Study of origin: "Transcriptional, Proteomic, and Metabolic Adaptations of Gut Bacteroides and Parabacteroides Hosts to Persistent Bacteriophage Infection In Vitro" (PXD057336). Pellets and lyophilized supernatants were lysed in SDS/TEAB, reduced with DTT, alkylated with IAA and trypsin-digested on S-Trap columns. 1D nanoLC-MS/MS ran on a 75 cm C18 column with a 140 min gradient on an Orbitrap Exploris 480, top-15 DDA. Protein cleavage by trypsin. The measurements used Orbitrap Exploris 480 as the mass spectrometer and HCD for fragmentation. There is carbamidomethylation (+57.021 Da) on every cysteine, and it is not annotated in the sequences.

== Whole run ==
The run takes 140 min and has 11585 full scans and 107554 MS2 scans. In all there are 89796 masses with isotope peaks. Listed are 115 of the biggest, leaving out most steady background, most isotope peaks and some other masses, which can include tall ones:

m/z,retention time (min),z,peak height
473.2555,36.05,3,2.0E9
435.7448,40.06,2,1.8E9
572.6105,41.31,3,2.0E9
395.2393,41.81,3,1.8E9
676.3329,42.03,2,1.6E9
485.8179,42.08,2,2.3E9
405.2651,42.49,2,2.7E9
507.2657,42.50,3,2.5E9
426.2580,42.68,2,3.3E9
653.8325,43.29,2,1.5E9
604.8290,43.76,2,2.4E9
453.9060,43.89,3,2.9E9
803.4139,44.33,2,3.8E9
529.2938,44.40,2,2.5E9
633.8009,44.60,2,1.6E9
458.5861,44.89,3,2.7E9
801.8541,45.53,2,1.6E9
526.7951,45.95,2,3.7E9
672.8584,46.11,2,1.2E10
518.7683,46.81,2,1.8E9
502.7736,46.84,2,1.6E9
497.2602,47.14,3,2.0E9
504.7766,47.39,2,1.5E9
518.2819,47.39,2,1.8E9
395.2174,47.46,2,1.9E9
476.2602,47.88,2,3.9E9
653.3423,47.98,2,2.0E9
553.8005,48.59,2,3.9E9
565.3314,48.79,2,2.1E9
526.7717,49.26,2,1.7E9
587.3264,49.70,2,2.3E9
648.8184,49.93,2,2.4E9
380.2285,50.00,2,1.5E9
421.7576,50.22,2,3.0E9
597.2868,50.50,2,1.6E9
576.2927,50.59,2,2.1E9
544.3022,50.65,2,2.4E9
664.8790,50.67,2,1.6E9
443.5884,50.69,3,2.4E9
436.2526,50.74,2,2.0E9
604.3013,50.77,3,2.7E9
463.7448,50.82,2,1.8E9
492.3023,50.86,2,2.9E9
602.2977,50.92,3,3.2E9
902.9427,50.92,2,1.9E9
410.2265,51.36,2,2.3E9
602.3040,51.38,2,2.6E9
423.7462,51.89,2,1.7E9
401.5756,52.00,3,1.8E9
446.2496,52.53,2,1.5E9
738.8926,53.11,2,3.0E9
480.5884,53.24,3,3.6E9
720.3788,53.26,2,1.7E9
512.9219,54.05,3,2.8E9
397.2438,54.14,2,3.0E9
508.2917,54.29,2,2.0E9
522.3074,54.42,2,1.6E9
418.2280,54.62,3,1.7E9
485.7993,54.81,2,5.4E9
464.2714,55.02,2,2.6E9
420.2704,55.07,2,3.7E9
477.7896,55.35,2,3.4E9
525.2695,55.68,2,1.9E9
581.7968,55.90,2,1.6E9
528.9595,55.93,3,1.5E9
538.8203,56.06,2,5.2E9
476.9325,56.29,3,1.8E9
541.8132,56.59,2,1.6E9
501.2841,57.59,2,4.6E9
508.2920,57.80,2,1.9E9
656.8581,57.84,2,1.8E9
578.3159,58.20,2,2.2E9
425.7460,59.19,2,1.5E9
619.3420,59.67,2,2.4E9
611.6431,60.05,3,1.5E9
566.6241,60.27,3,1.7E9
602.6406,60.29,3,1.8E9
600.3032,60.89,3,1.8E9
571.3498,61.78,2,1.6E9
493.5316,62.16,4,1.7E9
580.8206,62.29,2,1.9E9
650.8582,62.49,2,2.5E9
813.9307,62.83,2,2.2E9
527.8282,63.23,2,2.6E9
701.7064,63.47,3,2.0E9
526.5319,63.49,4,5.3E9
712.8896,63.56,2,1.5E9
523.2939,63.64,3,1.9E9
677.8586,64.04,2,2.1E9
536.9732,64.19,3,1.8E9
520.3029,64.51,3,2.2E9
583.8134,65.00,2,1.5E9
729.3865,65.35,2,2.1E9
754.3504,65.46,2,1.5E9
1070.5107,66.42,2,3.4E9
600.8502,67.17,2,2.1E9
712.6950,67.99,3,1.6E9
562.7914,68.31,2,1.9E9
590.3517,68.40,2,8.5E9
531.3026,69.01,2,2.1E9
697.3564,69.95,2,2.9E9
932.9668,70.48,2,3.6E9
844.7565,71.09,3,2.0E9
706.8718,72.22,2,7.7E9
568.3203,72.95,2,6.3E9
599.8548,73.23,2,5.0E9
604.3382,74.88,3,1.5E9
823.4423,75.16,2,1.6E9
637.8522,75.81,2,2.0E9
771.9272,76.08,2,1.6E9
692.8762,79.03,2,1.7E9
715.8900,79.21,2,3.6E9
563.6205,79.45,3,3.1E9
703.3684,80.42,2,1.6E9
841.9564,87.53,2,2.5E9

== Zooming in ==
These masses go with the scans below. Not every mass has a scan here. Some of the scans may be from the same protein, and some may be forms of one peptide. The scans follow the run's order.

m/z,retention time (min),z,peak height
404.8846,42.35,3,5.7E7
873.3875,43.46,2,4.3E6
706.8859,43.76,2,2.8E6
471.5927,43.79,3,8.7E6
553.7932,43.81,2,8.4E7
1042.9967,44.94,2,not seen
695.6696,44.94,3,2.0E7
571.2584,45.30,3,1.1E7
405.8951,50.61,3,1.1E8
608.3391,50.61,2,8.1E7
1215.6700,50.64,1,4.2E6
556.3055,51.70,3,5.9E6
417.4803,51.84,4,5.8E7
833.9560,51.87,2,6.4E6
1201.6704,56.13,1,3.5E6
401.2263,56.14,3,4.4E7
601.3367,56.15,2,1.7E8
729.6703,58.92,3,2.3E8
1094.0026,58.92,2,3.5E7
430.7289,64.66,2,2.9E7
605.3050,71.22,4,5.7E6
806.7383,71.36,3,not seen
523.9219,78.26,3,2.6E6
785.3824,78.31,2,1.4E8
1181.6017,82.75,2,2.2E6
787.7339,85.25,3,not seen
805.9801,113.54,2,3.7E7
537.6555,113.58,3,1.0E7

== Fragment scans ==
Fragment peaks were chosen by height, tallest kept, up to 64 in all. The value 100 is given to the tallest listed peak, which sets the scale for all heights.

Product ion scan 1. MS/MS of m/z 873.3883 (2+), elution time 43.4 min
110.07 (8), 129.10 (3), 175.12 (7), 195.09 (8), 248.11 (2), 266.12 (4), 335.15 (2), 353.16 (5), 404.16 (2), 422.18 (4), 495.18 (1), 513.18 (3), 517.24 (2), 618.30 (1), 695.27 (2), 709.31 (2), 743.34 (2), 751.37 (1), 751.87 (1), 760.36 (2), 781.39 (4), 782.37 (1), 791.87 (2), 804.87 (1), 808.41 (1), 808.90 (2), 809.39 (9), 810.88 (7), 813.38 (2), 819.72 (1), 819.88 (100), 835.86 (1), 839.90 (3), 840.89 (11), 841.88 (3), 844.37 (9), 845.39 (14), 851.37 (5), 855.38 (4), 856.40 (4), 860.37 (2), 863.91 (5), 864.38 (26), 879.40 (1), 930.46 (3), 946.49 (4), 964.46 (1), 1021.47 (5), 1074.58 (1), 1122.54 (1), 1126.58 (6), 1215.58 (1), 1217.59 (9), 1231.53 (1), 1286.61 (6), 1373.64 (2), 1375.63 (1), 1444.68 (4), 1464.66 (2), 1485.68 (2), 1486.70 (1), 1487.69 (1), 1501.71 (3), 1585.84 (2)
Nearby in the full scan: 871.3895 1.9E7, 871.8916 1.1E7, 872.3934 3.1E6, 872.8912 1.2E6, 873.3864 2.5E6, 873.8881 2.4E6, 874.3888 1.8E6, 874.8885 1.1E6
Peak labels: 175.12 y1, 695.27 y6, 851.37 y8, 964.46 y9, 1021.47 y10, 195.09 b2, 266.12 b3, 353.16 b4, 513.18 b5, 1215.58 y12-H2O, 248.11 b3-H2O, 335.15 b4-H2O, 495.18 b5-H2O, 864.38 parent-H2O²⁺, 110.07 immonium H
Putative peptide: HGASCP(+15.99)VGLGVSCSADR (prob. 75%)

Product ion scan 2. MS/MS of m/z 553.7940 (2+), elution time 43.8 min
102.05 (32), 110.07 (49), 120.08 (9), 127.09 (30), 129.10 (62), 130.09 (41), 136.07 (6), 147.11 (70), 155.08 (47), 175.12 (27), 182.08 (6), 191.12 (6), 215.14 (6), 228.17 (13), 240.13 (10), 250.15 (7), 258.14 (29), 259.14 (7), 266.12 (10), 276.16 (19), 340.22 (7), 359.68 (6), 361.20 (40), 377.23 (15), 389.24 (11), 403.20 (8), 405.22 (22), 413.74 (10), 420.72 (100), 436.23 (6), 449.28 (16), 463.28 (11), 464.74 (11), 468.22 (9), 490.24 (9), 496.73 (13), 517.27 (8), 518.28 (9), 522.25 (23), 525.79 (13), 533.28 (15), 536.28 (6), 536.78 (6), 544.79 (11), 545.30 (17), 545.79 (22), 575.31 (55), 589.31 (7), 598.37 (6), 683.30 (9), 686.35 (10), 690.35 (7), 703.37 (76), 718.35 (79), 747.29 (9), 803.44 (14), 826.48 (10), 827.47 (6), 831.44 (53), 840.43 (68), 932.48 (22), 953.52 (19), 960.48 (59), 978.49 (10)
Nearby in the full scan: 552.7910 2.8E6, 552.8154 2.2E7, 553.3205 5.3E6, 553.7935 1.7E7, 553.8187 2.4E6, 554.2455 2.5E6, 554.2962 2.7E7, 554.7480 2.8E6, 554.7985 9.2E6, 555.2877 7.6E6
Peak labels: 147.11 y1, 276.16 y2, 389.24 y3, 518.28 y4, 490.24 b4, 589.31 b5, 718.35 b6, 359.68 b6²⁺, 831.44 b7, 960.48 b8, 129.10 y1-H2O, 130.09 y1-NH3, 258.14 y2-H2O, 436.23 y7-NH3²⁺, 191.12 a2, 690.35 a6, 803.44 a7, 932.48 a8, 544.79 parent-H2O²⁺, 102.05 immonium E, 120.08 immonium F
Putative peptide: AFRDVELEK (prob. 99%)

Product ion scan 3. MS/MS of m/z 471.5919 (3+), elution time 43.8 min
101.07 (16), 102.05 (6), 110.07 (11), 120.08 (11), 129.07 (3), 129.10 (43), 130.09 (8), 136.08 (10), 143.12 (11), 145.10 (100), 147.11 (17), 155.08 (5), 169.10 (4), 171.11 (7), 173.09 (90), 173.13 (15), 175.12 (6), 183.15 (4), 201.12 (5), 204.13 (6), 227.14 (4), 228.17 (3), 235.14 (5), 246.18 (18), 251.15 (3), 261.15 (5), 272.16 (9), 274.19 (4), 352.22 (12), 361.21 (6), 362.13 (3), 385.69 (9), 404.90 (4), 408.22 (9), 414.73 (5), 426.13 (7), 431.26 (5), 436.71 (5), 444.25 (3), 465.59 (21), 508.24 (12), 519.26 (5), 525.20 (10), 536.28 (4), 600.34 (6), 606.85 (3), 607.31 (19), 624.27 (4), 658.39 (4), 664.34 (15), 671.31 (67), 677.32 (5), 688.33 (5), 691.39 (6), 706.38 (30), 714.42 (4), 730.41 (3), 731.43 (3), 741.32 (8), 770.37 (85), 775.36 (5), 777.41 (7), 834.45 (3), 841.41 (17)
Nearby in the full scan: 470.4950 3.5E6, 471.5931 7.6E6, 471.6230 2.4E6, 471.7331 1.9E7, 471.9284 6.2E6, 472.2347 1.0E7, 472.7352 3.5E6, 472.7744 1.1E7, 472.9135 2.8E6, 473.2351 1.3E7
Peak labels: 147.11 y1, 204.13 y2, 261.15 y3, 408.22 y4, 536.28 y5, 664.34 y7, 834.45 y9, 606.85 y12²⁺, 404.90 y12³⁺, 129.10 y1-H2O, 130.09 y1-NH3, 519.26 y5-NH3, 102.05 a1, 173.09 a2, 465.59 parent-H2O³⁺, 101.07 immonium Q, 110.07 immonium H, 120.08 immonium F
Putative peptide: EAHKIGLGAQFGGK (prob. 99%)
Likely also present: TAVYM(+15.99)DVK (2+), giving 246.18 y2, 272.16 b3, 361.21 y3, 508.24 y4, 671.31 y5, 770.37 y6, 841.41 y7

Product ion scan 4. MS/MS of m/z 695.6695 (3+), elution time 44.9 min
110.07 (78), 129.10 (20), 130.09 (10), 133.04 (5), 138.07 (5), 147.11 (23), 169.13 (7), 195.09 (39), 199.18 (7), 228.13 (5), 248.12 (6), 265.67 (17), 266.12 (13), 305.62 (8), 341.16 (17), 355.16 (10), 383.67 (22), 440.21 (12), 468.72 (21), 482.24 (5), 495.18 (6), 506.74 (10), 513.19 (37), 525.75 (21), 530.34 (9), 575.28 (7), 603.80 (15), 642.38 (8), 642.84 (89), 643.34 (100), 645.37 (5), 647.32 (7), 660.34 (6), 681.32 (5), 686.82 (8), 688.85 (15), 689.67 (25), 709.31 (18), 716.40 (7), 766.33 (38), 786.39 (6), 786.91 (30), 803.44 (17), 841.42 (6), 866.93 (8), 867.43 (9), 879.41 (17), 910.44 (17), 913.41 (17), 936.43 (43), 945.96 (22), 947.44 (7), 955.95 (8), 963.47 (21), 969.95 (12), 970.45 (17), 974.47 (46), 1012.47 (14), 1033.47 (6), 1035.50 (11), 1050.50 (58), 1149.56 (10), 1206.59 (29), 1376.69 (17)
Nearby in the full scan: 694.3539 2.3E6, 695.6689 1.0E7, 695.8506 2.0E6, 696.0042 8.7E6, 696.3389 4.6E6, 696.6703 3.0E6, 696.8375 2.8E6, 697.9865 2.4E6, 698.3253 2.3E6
Peak labels: 147.11 y1, 530.34 y4, 265.67 y4²⁺, 645.37 y5, 716.40 y6, 803.44 y7, 963.47 y8, 482.24 y8²⁺, 1050.50 y9, 525.75 y9²⁺, 1149.56 y10, 575.28 y10²⁺, 1206.59 y11, 603.80 y11²⁺, 660.34 y12²⁺, 1376.69 y13, 688.85 y13²⁺, 786.91 y15²⁺, 866.93 y16²⁺, 910.44 y17²⁺, 945.96 y18²⁺, 974.47 y19²⁺, 195.09 b2, 266.12 b3, 513.19 b5, 305.62 b6²⁺, 709.31 b7, 355.16 b7²⁺, 766.33 b8, 383.67 b8²⁺, 879.41 b9, 440.21 b9²⁺, 936.43 b10, 468.72 b10²⁺, 1035.50 b11, 913.41 b18²⁺, 969.95 b19²⁺, 129.10 y1-H2O, 130.09 y1-NH3, 1033.47 y9-NH3, 248.12 b3-H2O, 495.18 b5-H2O, 689.67 parent-H2O³⁺, 228.13 internal NI, 110.07 immonium H, 133.04 immonium C(cam), 867.43 y16²⁺ iso1, 970.45 b19²⁺ iso1
Putative peptide: HGASCPVGLGVSCSADRNIK (prob. 99%)

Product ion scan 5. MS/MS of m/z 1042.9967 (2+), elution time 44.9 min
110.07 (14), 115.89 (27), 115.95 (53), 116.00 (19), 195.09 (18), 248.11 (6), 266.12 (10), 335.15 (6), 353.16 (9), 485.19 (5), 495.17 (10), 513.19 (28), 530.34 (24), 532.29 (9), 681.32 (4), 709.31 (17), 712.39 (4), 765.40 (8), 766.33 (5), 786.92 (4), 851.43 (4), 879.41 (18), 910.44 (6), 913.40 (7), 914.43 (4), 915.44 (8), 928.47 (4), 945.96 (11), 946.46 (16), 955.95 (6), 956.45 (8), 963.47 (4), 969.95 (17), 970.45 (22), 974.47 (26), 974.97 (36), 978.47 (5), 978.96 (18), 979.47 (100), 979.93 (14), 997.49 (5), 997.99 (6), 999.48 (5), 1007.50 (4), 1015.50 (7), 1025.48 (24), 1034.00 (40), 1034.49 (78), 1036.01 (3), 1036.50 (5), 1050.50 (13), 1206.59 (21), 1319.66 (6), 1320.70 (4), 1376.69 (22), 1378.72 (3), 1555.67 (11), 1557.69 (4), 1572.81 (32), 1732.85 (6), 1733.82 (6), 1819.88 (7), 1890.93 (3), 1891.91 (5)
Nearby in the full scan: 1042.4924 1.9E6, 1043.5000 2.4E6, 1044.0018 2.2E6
The same neutral mass as scan 4, in a different charge state and at about the same time. Shared peaks include that scan's y8, y9, y11, y13, y15²⁺, y17²⁺, y18²⁺ and y19²⁺.
Peak labels: 530.34 y4, 963.47 y8, 1050.50 y9, 1206.59 y11, 1319.66 y12, 1376.69 y13, 1572.81 y15, 786.92 y15²⁺, 1732.85 y16, 1819.88 y17, 910.44 y17²⁺, 1890.93 y18, 945.96 y18²⁺, 974.47 y19²⁺, 195.09 b2, 266.12 b3, 353.16 b4, 513.19 b5, 709.31 b7, 766.33 b8, 879.41 b9, 1555.67 b16, 913.40 b18²⁺, 969.95 b19²⁺, 248.11 b3-H2O, 335.15 b4-H2O, 495.17 b5-H2O, 485.19 a5, 1034.00 parent-H2O²⁺, 1034.49 parent-NH3²⁺, 110.07 immonium H, 946.46 y18²⁺ iso1, 970.45 b19²⁺ iso1, 974.97 y19²⁺ iso1
Putative peptide: HGASCPVGLGVSCSADRNIK (prob. 99%)

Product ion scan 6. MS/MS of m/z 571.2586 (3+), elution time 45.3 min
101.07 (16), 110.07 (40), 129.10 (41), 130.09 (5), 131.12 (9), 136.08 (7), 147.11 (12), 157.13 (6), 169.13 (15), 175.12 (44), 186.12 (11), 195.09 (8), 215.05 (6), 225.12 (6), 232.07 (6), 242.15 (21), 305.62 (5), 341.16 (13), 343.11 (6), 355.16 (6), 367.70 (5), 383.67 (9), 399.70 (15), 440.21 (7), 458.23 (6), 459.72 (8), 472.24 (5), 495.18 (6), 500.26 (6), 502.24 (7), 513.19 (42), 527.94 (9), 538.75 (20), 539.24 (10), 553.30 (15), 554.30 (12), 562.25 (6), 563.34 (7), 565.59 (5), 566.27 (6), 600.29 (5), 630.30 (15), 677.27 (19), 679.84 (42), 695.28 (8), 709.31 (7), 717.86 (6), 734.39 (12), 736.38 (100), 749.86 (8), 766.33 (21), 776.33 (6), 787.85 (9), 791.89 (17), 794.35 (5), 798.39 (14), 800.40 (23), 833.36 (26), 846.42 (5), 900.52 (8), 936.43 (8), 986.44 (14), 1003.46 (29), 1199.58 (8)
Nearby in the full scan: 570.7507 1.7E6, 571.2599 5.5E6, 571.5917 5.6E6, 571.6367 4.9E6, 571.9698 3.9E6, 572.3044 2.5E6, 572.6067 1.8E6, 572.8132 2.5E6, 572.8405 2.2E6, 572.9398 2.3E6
Peak labels: 175.12 y1, 677.27 y6, 776.33 y7, 833.36 y8, 1003.46 y10, 1199.58 y12, 600.29 y12²⁺, 787.85 y16²⁺, 195.09 b2, 513.19 b5, 305.62 b6²⁺, 709.31 b7, 355.16 b7²⁺, 766.33 b8, 383.67 b8²⁺, 440.21 b9²⁺, 936.43 b10, 986.44 y10-NH3, 495.18 b5-H2O, 459.72 b10-H2O²⁺, 565.59 parent-NH3³⁺, 110.07 immonium H
Putative peptide: HGASCPVGLGVSCSAD(-18.01)R (prob. 35%) / HGASCPVGLGVS(-18.01)CSADR (prob. 25%) / HGASCPVGLGVSCS(-18.01)ADR (prob. 25%)
Too few site-determining ions to place the modification firmly.

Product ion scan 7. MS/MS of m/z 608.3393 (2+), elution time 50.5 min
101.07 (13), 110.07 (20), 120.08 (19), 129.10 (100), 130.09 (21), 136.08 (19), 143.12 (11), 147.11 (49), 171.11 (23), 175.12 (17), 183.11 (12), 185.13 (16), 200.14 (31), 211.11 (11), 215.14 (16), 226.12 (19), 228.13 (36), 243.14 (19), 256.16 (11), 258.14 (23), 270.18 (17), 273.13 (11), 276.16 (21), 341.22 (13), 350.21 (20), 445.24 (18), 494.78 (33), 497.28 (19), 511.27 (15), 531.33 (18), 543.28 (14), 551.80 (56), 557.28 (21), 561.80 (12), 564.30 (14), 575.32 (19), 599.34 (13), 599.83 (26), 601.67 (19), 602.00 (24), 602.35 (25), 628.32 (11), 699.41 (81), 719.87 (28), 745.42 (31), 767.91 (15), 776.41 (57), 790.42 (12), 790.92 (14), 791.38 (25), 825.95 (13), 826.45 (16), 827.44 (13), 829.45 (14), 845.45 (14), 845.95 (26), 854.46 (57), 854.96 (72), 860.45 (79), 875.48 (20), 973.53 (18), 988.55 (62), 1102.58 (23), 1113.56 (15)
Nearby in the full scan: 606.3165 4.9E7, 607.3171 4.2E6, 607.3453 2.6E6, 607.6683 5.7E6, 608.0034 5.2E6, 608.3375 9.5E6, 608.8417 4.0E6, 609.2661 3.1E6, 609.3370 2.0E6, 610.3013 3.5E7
Peak labels: 147.11 y1, 276.16 y2, 575.32 y4, 745.42 y6, 860.45 y7, 988.55 y8, 494.78 y8²⁺, 1102.58 y9, 551.80 y9²⁺, 228.13 b2, 827.44 b7, 129.10 y1-H2O, 130.09 y1-NH3, 258.14 y2-H2O, 543.28 y9-NH3²⁺, 211.11 b2-NH3, 200.14 a2, 599.34 parent-H2O²⁺, 599.83 parent-NH3²⁺
Putative peptide: INKDGIWIEK (prob. 99%)

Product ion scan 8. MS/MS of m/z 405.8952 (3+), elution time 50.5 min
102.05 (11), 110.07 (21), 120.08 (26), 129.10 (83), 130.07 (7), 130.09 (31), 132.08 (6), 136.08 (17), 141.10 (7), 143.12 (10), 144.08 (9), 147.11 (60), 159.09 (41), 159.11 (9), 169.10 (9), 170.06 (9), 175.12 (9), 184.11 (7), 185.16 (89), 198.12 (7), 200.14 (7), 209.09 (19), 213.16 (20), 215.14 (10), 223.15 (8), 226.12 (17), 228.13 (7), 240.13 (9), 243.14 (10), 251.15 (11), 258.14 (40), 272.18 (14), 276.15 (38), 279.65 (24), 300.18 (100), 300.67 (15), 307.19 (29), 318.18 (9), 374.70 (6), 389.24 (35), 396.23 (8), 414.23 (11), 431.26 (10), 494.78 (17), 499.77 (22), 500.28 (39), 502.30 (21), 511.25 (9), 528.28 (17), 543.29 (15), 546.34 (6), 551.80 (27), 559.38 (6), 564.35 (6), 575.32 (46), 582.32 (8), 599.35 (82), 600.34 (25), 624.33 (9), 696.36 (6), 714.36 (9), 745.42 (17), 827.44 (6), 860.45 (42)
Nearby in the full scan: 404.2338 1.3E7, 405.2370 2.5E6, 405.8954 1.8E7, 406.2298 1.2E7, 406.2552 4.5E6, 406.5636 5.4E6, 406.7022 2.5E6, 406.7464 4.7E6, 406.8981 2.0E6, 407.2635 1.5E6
The same neutral mass as scan 7, at another charge and at about the same time. Shared peaks include scan 7's b7, y1, y2, y4, y6, y7, y8²⁺ and y9²⁺.
Peak labels: 147.11 y1, 276.15 y2, 389.24 y3, 575.32 y4, 745.42 y6, 860.45 y7, 494.78 y8²⁺, 551.80 y9²⁺, 228.13 b2, 528.28 b5, 827.44 b7, 129.10 y1-H2O, 130.09 y1-NH3, 258.14 y2-H2O, 279.65 y4-NH3²⁺, 543.29 y9-NH3²⁺, 511.25 b5-NH3, 200.14 a2, 500.28 a5, 414.23 internal KDGI, 102.05 immonium E, 159.09 immonium W
Putative peptide: INKDGIWIEK (prob. 99%)

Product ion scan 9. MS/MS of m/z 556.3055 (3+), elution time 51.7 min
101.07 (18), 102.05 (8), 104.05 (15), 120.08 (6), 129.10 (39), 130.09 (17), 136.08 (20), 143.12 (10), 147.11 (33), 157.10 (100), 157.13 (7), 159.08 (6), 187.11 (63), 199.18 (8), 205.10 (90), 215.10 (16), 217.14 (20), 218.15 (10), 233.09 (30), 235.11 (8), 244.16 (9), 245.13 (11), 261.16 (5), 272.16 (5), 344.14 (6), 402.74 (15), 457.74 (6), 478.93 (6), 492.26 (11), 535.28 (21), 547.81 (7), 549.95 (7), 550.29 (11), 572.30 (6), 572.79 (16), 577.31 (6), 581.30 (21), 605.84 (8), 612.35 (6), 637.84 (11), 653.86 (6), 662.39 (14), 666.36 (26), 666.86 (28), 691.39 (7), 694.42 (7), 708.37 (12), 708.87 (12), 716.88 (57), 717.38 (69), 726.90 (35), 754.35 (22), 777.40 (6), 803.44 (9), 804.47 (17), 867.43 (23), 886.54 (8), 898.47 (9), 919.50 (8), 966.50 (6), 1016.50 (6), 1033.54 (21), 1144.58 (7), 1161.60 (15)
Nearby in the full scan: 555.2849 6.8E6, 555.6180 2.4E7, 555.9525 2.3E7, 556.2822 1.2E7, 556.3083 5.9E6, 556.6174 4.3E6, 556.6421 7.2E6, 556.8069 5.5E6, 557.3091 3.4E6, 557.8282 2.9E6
Peak labels: 147.11 y1, 605.84 y10²⁺, 662.39 y11²⁺, 726.90 y12²⁺, 215.10 b2, 344.14 b3, 129.10 y1-H2O, 130.09 y1-NH3, 187.11 a2, 102.05 immonium E
Putative peptide: DVELEKEVLKEAHK (prob. 90%)
Likely also present: TMTGIQNDLRPGYAK (3+), giving 218.15 y2, 233.09 b2, 535.28 y5, 691.39 y6, 804.47 y7, 919.50 y8, 1033.54 y9, 1161.60 y10

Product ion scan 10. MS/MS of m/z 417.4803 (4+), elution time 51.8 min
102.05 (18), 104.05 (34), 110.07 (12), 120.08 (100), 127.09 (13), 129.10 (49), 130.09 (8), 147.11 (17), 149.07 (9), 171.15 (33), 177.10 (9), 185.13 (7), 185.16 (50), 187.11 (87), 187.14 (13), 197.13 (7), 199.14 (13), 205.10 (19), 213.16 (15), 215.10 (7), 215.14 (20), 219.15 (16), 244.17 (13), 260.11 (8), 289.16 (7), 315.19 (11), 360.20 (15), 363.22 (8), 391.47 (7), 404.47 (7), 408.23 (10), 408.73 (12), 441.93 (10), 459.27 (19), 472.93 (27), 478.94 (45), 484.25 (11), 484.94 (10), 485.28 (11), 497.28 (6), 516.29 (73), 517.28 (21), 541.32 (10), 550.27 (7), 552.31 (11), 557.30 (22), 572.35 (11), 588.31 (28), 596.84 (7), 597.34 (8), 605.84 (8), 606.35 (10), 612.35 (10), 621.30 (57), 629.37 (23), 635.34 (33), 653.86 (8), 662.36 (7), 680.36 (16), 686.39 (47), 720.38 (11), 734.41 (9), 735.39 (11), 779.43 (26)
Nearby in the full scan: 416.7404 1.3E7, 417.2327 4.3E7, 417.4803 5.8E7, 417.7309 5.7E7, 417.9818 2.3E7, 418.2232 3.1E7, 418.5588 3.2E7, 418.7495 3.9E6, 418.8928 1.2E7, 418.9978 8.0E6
The same neutral mass as scan 9, at another charge and at about the same time. The peaks in common include scan 9's b2, y1 and y10²⁺.
Peak labels: 147.11 y1, 484.25 y4, 612.35 y5, 363.22 y6²⁺, 541.32 y9²⁺, 605.84 y10²⁺, 441.93 y11³⁺, 484.94 y12³⁺, 215.10 b2, 129.10 y1-H2O, 130.09 y1-NH3, 596.84 y10-H2O²⁺, 187.11 a2, 102.05 immonium E, 110.07 immonium H, 485.28 y12³⁺ iso1, 597.34 y10-H2O²⁺ iso1, 606.35 y10²⁺ iso1
Putative peptide: DVELEKEVLKEAHK (prob. 99%)
Likely also present: FGLGVQGR (2+), giving 205.10 b2, 360.20 y3, 459.27 y4, 516.29 y5, 629.37 y6, 686.39 y7

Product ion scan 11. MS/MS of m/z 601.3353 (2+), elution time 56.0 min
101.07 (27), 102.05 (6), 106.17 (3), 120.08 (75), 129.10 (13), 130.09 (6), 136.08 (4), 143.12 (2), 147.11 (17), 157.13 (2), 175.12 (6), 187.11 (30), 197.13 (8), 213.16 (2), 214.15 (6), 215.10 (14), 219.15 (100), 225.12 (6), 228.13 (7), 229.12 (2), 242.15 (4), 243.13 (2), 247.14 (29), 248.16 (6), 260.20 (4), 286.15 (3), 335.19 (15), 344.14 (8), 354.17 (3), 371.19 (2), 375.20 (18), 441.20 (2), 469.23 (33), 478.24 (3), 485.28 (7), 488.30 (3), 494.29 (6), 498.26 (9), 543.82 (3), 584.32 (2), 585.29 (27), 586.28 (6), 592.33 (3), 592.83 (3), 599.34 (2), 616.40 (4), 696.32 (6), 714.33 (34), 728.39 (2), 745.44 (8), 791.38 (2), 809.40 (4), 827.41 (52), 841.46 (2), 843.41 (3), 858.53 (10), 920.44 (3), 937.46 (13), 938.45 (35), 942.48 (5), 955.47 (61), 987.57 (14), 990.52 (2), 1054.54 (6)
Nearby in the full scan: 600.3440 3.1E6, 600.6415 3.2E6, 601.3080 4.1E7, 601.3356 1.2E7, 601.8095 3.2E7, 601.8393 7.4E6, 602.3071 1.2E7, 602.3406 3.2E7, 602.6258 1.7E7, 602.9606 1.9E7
Relative to scan 9, the neutral mass is about 465.24 Da lighter. Shared peaks include that scan's b2, b3 and y1. Moved by the same mass, divided by the ion's charge: that scan's y12²⁺ to 494.29 (y8²⁺ here).
Peak labels: 147.11 y1, 260.20 y2, 616.40 y5, 745.44 y6, 858.53 y7, 987.57 y8, 494.29 y8²⁺, 543.82 y9²⁺, 215.10 b2, 344.14 b3, 843.41 b7, 942.48 b8, 129.10 y1-H2O, 130.09 y1-NH3, 485.28 y8-H2O²⁺, 187.11 a2, 592.33 parent-H2O²⁺, 102.05 immonium E, 592.83 parent-H2O²⁺ iso1
Putative peptide: DVELEKEVLK (prob. 99%)
Likely also present: FVQLESYSTK (2+), giving 247.14 b2, 248.16 y2, 335.19 y3, 375.20 b3, 498.26 y4, 585.29 y5, 714.33 y6, 827.41 y7, 955.47 y8, 1054.54 y9

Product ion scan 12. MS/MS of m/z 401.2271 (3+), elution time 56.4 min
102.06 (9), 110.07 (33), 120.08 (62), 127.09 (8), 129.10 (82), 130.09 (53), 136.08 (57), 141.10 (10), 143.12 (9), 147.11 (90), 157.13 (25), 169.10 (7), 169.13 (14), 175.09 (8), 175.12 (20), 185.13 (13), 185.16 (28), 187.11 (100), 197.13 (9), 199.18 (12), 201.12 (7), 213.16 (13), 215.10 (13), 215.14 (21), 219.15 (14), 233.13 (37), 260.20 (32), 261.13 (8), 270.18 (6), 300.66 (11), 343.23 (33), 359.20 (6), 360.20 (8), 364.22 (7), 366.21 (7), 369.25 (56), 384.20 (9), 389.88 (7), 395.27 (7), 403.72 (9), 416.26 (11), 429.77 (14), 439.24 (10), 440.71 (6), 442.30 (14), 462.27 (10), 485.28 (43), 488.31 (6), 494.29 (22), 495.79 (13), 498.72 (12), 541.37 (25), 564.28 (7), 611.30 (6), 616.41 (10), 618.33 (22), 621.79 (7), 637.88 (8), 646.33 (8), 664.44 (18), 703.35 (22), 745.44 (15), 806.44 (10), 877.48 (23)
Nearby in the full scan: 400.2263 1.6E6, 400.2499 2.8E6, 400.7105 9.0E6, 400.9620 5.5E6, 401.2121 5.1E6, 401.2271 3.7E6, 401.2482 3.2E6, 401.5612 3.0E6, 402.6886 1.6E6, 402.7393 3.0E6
The same neutral mass as scan 11, in a different charge state and at about the same time. Shared peaks include that scan's b2, y1, y2, y5, y6 and y8²⁺.
Peak labels: 147.11 y1, 260.20 y2, 488.31 y4, 616.41 y5, 745.44 y6, 429.77 y7²⁺, 494.29 y8²⁺, 215.10 b2, 129.10 y1-H2O, 130.09 y1-NH3, 364.22 y6-H2O²⁺, 485.28 y8-H2O²⁺, 187.11 a2, 102.06 immonium E
Putative peptide: DVELEKEVLK (prob. 99%)

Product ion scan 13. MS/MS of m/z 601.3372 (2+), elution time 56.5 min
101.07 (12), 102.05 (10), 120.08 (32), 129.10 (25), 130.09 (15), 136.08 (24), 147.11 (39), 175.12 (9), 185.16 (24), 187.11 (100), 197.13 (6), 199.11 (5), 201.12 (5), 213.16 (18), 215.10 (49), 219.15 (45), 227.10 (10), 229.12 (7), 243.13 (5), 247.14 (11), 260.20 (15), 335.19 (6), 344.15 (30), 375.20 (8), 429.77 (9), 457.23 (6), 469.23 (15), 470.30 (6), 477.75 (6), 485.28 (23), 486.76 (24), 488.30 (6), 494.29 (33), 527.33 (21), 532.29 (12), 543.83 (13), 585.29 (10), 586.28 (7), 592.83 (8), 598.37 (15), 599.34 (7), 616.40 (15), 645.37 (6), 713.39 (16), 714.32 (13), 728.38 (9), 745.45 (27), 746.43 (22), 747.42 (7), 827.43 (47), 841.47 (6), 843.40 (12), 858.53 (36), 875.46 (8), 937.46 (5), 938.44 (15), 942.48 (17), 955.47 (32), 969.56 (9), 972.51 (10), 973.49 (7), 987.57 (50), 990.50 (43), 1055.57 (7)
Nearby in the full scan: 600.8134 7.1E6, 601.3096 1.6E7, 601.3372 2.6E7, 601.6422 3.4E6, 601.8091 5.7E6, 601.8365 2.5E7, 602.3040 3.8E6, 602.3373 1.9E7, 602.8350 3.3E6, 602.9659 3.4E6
The same neutral mass as scan 12, at another charge and at about the same time. Shared peaks include that scan's b2, y1, y2, y4, y5, y6, y7²⁺ and y8²⁺.
Peak labels: 147.11 y1, 260.20 y2, 488.30 y4, 616.40 y5, 745.45 y6, 858.53 y7, 429.77 y7²⁺, 987.57 y8, 494.29 y8²⁺, 543.83 y9²⁺, 215.10 b2, 344.15 b3, 457.23 b4, 843.40 b7, 942.48 b8, 1055.57 b9, 129.10 y1-H2O, 130.09 y1-NH3, 969.56 y8-H2O, 485.28 y8-H2O²⁺, 187.11 a2, 185.16 internal VL-CO, 201.12 internal VE-CO, 213.16 internal VL, 229.12 internal VE, 243.13 internal EL, 102.05 immonium E
Putative peptide: DVELEKEVLK (prob. 99%)
Likely also present: FVQLESYSTK (2+), giving 247.14 b2, 335.19 y3, 375.20 b3, 585.29 y5, 955.47 y8

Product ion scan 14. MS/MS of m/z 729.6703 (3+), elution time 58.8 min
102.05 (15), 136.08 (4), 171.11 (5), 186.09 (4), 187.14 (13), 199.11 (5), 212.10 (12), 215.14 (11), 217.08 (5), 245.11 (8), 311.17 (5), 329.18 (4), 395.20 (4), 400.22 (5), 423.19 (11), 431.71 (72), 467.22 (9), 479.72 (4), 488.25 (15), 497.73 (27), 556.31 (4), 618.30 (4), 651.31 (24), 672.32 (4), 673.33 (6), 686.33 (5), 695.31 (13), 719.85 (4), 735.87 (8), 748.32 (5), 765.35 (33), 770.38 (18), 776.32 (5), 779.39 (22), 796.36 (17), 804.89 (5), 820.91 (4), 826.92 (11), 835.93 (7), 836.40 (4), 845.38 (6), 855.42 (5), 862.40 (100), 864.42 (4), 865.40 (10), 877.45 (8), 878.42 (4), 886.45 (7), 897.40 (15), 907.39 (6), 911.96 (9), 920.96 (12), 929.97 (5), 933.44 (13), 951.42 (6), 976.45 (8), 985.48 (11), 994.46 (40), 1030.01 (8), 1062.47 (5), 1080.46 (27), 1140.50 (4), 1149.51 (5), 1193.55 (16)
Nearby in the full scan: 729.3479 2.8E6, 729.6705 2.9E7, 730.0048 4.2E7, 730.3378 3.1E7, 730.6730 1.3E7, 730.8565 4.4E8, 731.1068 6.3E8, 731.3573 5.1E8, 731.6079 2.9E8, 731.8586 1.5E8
Peak labels: 395.20 y3, 695.31 y6, 796.36 y7, 897.40 y8, 994.46 y9, 497.73 y9²⁺, 673.33 b6, 836.40 b7, 951.42 b8, 1080.46 b9, 1193.55 b10, 976.45 y9-H2O, 102.05 immonium E, 136.08 immonium Y
Putative peptide: LASTHYYDELPTTGNEYGR (prob. 99%)

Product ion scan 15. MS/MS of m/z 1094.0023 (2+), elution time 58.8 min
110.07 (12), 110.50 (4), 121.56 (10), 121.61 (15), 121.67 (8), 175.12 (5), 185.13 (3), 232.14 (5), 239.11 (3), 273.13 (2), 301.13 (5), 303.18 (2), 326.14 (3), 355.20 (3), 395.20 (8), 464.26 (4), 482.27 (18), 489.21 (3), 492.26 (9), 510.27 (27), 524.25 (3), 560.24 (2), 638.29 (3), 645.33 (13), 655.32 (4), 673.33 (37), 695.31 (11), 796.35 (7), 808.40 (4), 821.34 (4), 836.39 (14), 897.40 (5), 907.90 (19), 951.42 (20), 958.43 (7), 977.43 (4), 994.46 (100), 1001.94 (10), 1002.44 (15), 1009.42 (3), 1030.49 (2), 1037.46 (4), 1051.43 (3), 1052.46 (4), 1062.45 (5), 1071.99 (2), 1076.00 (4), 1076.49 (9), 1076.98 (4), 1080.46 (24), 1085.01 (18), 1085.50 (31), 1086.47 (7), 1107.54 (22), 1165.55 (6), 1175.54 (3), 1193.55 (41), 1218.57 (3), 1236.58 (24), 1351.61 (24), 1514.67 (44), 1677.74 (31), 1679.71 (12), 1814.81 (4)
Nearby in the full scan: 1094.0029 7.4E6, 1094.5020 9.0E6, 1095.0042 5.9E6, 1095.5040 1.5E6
Same neutral mass as scan 14, at another charge and at about the same time. Recurring here: scan 14's b8, b9, b10, y3, y6, y7, y8 and y9.
Peak labels: 175.12 y1, 232.14 y2, 395.20 y3, 524.25 y4, 638.29 y5, 695.31 y6, 796.35 y7, 897.40 y8, 994.46 y9, 1107.54 y10, 1236.58 y11, 1351.61 y12, 1514.67 y13, 1677.74 y14, 1814.81 y15, 907.90 y15²⁺, 958.43 y16²⁺, 1001.94 y17²⁺, 1037.46 y18²⁺, 185.13 b2, 510.27 b5, 673.33 b6, 836.39 b7, 951.42 b8, 1080.46 b9, 1193.55 b10, 977.43 y9-NH3, 1218.57 y11-H2O, 355.20 b4-H2O, 492.26 b5-H2O, 655.32 b6-H2O, 1062.45 b9-H2O, 1175.54 b10-H2O, 482.27 a5, 645.33 a6, 808.40 a7, 1165.55 a10, 1085.50 parent-NH3²⁺, 239.11 internal TH, 273.13 internal HY-CO, 301.13 internal HY, 326.14 internal STH, 489.21 internal STHY, 110.07 immonium H, 1002.44 y17²⁺ iso1
Putative peptide: LASTHYYDELPTTGNEYGR (prob. 99%)

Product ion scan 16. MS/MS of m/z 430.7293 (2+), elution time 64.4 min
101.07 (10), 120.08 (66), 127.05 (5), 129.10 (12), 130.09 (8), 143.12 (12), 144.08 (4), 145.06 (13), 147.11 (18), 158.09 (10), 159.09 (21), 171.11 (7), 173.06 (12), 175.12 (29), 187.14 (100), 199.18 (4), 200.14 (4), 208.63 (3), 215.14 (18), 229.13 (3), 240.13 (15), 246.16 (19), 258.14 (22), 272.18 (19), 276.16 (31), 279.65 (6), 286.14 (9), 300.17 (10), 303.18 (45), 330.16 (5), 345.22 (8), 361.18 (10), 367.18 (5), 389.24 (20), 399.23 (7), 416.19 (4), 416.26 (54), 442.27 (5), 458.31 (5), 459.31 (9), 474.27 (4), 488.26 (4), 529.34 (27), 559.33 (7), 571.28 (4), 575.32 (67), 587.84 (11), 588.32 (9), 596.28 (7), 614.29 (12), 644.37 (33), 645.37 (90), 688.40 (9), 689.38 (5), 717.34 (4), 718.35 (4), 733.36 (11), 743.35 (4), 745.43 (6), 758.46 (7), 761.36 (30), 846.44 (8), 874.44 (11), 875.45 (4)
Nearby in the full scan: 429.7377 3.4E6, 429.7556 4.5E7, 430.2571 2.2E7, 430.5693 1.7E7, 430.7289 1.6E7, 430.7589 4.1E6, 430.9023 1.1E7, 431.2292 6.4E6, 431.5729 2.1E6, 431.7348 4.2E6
Against scan 8, this peptide measures about 355.22 Da lighter. Recurring here: scan 8's y1, y2, y3 and y4. Moved by the same mass: scan 8's b5 to 173.06 (b2 here).
Peak labels: 147.11 y1, 276.16 y2, 389.24 y3, 575.32 y4, 688.40 y5, 173.06 b2, 286.14 b3, 129.10 y1-H2O, 130.09 y1-NH3, 279.65 y4-NH3²⁺, 145.06 a2, 258.14 a3, 159.09 immonium W
Putative peptide: DGIWIEK (prob. 99%)
Likely also present: TLDALGLR (2+), giving 175.12 y1, 215.14 b2, 330.16 b3, 345.22 y3, 458.31 y4, 529.34 y5, 644.37 y6

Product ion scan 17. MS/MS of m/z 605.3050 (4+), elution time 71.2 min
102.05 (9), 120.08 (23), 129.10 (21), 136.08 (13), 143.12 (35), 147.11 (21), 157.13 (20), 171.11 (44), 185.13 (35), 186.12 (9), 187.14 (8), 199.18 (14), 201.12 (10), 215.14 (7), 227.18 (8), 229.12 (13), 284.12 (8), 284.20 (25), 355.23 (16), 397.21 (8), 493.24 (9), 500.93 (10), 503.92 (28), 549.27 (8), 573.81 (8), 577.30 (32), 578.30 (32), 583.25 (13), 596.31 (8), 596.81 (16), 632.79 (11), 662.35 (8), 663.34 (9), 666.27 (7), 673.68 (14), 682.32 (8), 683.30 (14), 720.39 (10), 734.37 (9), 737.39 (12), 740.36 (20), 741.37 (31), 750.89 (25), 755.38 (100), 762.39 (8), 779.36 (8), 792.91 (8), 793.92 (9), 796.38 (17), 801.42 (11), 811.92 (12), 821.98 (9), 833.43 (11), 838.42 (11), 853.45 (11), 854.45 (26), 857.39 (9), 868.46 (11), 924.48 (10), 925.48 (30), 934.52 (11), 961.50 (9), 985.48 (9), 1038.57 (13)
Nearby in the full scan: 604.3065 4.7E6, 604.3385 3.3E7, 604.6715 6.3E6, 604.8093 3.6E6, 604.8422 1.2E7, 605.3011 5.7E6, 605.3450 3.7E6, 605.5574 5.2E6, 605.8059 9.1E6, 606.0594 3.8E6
Peak labels: 147.11 y1, 755.38 y14²⁺, 503.92 y14³⁺, 811.92 y15²⁺, 868.46 y16²⁺, 961.50 y18²⁺, 673.68 y19³⁺, 229.12 b2, 683.30 b7, 796.38 b8, 129.10 y1-H2O, 666.27 b7-NH3, 779.36 b8-NH3, 201.12 a2, 284.12 internal PGE, 397.21 internal PGEL, 102.05 immonium E
Putative peptide: LDGNPGELIPEEMRHAGEGAVVK (prob. 90%)

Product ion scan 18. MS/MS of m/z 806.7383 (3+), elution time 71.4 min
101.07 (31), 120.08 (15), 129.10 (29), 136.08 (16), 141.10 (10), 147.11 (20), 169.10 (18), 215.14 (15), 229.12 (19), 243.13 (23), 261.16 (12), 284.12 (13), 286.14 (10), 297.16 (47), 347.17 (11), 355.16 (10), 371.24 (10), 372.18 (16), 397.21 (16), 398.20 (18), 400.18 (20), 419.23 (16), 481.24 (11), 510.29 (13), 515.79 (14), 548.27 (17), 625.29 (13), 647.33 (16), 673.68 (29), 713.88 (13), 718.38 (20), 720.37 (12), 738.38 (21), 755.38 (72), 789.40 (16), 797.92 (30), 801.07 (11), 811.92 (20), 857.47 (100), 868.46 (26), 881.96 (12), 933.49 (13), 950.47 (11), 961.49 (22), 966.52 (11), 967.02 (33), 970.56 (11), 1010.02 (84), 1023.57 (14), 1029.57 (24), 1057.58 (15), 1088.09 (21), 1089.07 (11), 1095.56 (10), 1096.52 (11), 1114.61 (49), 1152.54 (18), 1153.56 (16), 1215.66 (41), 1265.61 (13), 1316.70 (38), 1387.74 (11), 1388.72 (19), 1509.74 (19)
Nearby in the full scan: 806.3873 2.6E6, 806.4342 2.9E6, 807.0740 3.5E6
The same neutral mass as scan 17, in a different charge state and at about the same time. Recurring here: scan 17's b2, y1, y14²⁺, y15²⁺, y16²⁺ and y18²⁺.
Peak labels: 147.11 y1, 1023.57 y10, 1509.74 y14, 755.38 y14²⁺, 811.92 y15²⁺, 868.46 y16²⁺, 961.49 y18²⁺, 1010.02 y19²⁺, 1095.56 y21²⁺, 229.12 b2, 286.14 b3, 400.18 b4, 129.10 y1-H2O, 801.07 parent-NH3³⁺, 284.12 internal PGE, 397.21 internal PGEL, 510.29 internal PGELI
Putative peptide: LDGNPGELIPEEMRHAGEGAVVK (prob. 90%)

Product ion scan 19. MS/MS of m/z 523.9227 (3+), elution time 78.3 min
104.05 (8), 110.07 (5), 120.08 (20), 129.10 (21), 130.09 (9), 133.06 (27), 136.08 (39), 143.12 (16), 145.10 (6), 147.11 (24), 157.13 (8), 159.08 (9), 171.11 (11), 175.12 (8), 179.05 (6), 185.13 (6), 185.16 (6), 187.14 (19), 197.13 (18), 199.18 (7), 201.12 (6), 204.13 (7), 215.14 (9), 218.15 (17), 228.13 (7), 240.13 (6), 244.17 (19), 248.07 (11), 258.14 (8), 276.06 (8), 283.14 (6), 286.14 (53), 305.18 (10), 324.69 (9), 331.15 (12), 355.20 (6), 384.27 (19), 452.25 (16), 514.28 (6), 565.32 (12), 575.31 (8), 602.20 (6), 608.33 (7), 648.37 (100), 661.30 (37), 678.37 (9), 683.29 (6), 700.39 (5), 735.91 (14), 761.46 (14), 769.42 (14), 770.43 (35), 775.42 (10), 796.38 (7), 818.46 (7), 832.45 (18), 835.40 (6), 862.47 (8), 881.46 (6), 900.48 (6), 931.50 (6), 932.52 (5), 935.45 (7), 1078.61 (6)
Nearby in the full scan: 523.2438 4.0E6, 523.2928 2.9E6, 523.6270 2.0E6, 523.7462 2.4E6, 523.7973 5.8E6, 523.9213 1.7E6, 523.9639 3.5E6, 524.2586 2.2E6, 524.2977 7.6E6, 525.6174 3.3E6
Relative to scan 17, the neutral mass is about 848.44 Da lighter. Shared peaks include scan 17's b7 and b8. Shifted by that mass, divided by the ion's charge: scan 17's y14²⁺ to 331.15 (y5²⁺ here).
Peak labels: 175.12 y1, 661.30 y5, 331.15 y5²⁺, 286.14 b3, 683.29 b7, 796.38 b8, 201.12 a2, 258.14 a3, 104.05 immonium M
Putative peptide: LDGNPGELIPEEMR (prob. 90%)

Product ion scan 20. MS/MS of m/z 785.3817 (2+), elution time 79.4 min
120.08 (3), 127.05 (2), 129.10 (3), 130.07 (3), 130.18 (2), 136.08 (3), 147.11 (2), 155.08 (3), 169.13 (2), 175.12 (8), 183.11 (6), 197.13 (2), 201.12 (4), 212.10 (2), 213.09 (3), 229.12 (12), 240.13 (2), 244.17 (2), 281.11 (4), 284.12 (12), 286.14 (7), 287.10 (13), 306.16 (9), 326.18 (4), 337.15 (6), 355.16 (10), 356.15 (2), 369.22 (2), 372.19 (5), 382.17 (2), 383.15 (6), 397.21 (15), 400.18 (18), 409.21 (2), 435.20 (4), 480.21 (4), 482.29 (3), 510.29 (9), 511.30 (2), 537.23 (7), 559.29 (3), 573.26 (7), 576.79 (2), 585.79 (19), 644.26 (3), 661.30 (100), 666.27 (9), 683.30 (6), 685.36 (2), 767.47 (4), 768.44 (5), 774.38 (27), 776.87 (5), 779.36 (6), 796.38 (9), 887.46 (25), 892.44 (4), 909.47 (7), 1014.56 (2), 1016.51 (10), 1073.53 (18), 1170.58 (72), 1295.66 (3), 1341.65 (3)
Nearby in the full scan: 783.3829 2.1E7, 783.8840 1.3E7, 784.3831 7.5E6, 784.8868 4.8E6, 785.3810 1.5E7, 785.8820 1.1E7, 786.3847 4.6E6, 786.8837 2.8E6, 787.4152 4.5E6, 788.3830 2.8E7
Same neutral mass as scan 19, in a different charge state. The peaks in common include scan 19's b3, b7, b8, y1 and y5.
Peak labels: 175.12 y1, 306.16 y2, 435.20 y3, 661.30 y5, 774.38 y6, 887.46 y7, 1016.51 y8, 1073.53 y9, 1170.58 y10, 585.79 y10²⁺, 1341.65 y12, 229.12 b2, 286.14 b3, 400.18 b4, 683.30 b7, 796.38 b8, 909.47 b9, 644.26 y5-NH3, 576.79 y10-H2O²⁺, 382.17 b4-H2O, 383.15 b4-NH3, 480.21 b5-NH3, 537.23 b6-NH3, 666.27 b7-NH3, 779.36 b8-NH3, 892.44 b9-NH3, 201.12 a2, 372.19 a4, 776.87 parent-NH3²⁺, 155.08 internal PG, 212.10 internal NP, 284.12 internal PGE, 287.10 internal DGN, 397.21 internal PGEL, 510.29 internal PGELI
Putative peptide: LDGNPGELIPEEMR (prob. 99%)

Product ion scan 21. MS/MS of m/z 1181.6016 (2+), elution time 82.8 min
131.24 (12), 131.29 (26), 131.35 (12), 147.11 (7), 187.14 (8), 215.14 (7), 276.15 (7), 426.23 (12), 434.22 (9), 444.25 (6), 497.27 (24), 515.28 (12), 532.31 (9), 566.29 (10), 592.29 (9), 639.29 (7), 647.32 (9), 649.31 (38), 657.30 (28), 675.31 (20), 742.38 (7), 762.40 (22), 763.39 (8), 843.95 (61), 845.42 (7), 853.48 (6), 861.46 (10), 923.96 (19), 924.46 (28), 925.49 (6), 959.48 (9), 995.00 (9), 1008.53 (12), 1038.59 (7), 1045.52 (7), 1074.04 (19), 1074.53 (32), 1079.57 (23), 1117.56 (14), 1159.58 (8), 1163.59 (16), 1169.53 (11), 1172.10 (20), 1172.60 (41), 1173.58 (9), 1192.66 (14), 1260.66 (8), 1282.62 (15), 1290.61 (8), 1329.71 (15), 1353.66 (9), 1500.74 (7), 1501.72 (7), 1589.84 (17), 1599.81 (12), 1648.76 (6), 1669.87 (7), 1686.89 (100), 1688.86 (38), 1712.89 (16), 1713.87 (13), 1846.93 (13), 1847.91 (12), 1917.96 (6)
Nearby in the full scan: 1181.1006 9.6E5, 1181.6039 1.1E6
Peak labels: 147.11 y1, 276.15 y2, 434.22 y4, 592.29 y6, 649.31 y7, 762.40 y8, 861.46 y9, 1008.53 y10, 1079.57 y11, 1192.66 y12, 1329.71 y13, 1589.84 y15, 1686.89 y16, 843.95 y16²⁺, 1846.93 y17, 923.96 y17²⁺, 1917.96 y18, 959.48 y18²⁺, 995.00 y19²⁺, 1045.52 y20²⁺, 1074.04 y21²⁺, 215.14 b2, 444.25 b5, 515.28 b6, 675.31 b7, 1169.53 b11, 1282.62 b12, 1353.66 b13, 1500.74 b14, 1599.81 b15, 1712.89 b16, 1669.87 y16-NH3, 426.23 b5-H2O, 497.27 b6-H2O, 657.30 b7-H2O, 187.14 a2, 647.32 a7, 1172.10 parent-H2O²⁺, 1172.60 parent-NH3²⁺, 924.46 y17²⁺ iso1, 1074.53 y21²⁺ iso1
Putative peptide: TLGTAACPPYHIAFVIGGTSAEK selected as M+1 (prob. 99%)

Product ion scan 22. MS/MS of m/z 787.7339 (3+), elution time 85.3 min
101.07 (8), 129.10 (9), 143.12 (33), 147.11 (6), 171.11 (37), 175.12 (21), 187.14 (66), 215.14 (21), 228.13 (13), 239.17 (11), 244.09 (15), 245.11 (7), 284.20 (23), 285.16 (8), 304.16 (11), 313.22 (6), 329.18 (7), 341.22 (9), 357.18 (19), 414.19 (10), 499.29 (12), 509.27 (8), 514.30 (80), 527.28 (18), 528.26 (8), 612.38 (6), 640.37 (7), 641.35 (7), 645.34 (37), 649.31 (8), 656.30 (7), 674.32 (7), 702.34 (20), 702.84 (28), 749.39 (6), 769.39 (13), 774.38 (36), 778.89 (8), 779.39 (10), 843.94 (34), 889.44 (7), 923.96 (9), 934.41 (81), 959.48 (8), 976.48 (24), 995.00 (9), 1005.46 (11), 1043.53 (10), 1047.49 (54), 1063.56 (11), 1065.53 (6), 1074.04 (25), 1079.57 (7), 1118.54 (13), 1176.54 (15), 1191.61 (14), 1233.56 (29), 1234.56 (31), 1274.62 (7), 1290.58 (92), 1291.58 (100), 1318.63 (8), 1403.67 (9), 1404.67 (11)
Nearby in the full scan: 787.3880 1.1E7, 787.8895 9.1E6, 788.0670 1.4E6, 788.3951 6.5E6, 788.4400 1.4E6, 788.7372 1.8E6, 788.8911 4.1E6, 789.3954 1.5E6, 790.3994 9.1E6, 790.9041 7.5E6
Peak labels: 147.11 y1, 649.31 y7, 1079.57 y11, 843.94 y16²⁺, 923.96 y17²⁺, 959.48 y18²⁺, 995.00 y19²⁺, 1074.04 y21²⁺, 215.14 b2, 1043.53 b21²⁺, 129.10 y1-H2O, 329.18 y3-H2O, 187.14 a2
Putative peptide: TLGTAACPPYHIAFVIGGTSAEK (prob. 90%)
Likely also present: GLIGGELCEMPLER (2+), giving 171.11 b2, 175.12 y1, 284.20 b3, 304.16 y2, 341.22 b4, 514.30 y4, 527.28 b6, 645.34 y5, 774.38 y6, 934.41 y7, 1047.49 y8, 1176.54 y9, 1233.56 y10, 1290.58 y11

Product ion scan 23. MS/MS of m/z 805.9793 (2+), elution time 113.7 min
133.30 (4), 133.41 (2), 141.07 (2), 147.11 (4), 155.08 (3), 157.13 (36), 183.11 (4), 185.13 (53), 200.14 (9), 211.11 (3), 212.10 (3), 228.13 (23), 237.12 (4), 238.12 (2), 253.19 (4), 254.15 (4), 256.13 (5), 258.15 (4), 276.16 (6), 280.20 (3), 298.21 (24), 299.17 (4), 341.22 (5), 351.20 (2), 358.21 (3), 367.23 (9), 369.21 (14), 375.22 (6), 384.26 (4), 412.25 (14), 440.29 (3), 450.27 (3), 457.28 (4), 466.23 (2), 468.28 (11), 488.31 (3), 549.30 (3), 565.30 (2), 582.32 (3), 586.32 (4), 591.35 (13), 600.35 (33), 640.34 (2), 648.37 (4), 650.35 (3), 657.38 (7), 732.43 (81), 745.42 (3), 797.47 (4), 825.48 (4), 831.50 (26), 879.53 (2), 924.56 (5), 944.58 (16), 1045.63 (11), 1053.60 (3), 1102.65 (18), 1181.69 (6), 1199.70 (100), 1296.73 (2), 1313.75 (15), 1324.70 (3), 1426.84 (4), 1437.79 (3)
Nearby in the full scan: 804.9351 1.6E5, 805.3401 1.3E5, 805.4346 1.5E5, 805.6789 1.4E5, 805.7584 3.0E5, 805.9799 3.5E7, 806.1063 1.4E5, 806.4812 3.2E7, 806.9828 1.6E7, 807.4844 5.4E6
Peak labels: 147.11 y1, 276.16 y2, 375.22 y3, 488.31 y4, 732.43 y6, 831.50 y7, 944.58 y8, 1045.63 y9, 1102.65 y10, 1199.70 y11, 600.35 y11²⁺, 1313.75 y12, 657.38 y12²⁺, 1426.84 y13, 185.13 b2, 298.21 b3, 412.25 b4, 879.53 b9, 258.15 y2-H2O, 1181.69 y11-H2O, 591.35 y11-H2O²⁺, 1296.73 y12-NH3, 648.37 y12-H2O²⁺, 280.20 b3-H2O, 549.30 b6-NH3, 650.35 b7-NH3, 157.13 a2, 384.26 a4, 155.08 internal PG, 200.14 internal LN-CO, 212.10 internal NP, 228.13 internal LN, 238.12 internal PGT-H2O, 256.13 internal PGT, 341.22 internal ILN, 358.21 internal PFL, 369.21 internal PGTL, 457.28 internal LVPF, 468.28 internal PGTLV, 586.32 internal PFLVE
Putative peptide: AILNPGTLVPFLVEK (prob. 99%)

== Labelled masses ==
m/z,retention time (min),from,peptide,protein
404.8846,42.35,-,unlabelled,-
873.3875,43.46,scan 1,HGASCP(+15.99)VGLGVSCSADR (uncertain),"Fumarate hydratase class I (A0AAQ0LSI1), if the peptide is right"
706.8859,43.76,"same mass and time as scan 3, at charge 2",EAHKIGLGAQFGGK,Fumarate hydratase class I (A0AAQ0LSI1)
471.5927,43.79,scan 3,EAHKIGLGAQFGGK,Fumarate hydratase class I (A0AAQ0LSI1)
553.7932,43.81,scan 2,AFRDVELEK,Fumarate hydratase class I (A0AAQ0LSI1)
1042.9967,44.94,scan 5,HGASCPVGLGVSCSADRNIK,Fumarate hydratase class I (A0AAQ0LSI1)
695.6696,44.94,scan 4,HGASCPVGLGVSCSADRNIK,Fumarate hydratase class I (A0AAQ0LSI1)
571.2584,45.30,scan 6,HGASCPVGLGVSCSAD(-18.01)R (site uncertain),Fumarate hydratase class I (A0AAQ0LSI1)
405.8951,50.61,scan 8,INKDGIWIEK,Fumarate hydratase class I (A0AAQ0LSI1)
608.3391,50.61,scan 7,INKDGIWIEK,Fumarate hydratase class I (A0AAQ0LSI1)
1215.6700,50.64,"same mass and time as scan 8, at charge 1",INKDGIWIEK,Fumarate hydratase class I (A0AAQ0LSI1)
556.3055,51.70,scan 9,DVELEKEVLKEAHK,Fumarate hydratase class I (A0AAQ0LSI1)
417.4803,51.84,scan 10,DVELEKEVLKEAHK,Fumarate hydratase class I (A0AAQ0LSI1)
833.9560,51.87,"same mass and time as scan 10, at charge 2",DVELEKEVLKEAHK,Fumarate hydratase class I (A0AAQ0LSI1)
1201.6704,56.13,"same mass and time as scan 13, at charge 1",DVELEKEVLK,Fumarate hydratase class I (A0AAQ0LSI1)
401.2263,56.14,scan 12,DVELEKEVLK,Fumarate hydratase class I (A0AAQ0LSI1)
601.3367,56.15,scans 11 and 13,DVELEKEVLK,Fumarate hydratase class I (A0AAQ0LSI1)
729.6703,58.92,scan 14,LASTHYYDELPTTGNEYGR,Fumarate hydratase class I (A0AAQ0LSI1)
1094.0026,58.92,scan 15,LASTHYYDELPTTGNEYGR,Fumarate hydratase class I (A0AAQ0LSI1)
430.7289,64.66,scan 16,DGIWIEK,Fumarate hydratase class I (A0AAQ0LSI1)
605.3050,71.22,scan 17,LDGNPGELIPEEMRHAGEGAVVK,Fumarate hydratase class I (A0AAQ0LSI1)
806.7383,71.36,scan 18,LDGNPGELIPEEMRHAGEGAVVK,Fumarate hydratase class I (A0AAQ0LSI1)
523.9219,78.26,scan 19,LDGNPGELIPEEMR,Fumarate hydratase class I (A0AAQ0LSI1)
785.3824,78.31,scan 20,LDGNPGELIPEEMR,Fumarate hydratase class I (A0AAQ0LSI1)
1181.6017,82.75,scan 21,TLGTAACPPYHIAFVIGGTSAEK selected as M+1,Fumarate hydratase class I (A0AAQ0LSI1)
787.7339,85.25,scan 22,TLGTAACPPYHIAFVIGGTSAEK,Fumarate hydratase class I (A0AAQ0LSI1)
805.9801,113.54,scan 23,AILNPGTLVPFLVEK,Fumarate hydratase class I (A0AAQ0LSI1)
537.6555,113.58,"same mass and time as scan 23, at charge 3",AILNPGTLVPFLVEK,Fumarate hydratase class I (A0AAQ0LSI1)

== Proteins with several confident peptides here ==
- Scans 2, 3, 4, 5, 6, 7, 8, 9, 10, 11, 12, 13, 14, 15, 16, 17, 18, 19, 20, 21, 22 and 23: 13 peptides of Fumarate hydratase class I (DWX27_11400, A0AAQ0LSI1, Bacteroides intestinalis). These scans cover residues 202-216, 219-241, 248-293, 307-326 and 329-361 of its 546 residues. Scan 1 may belong here too.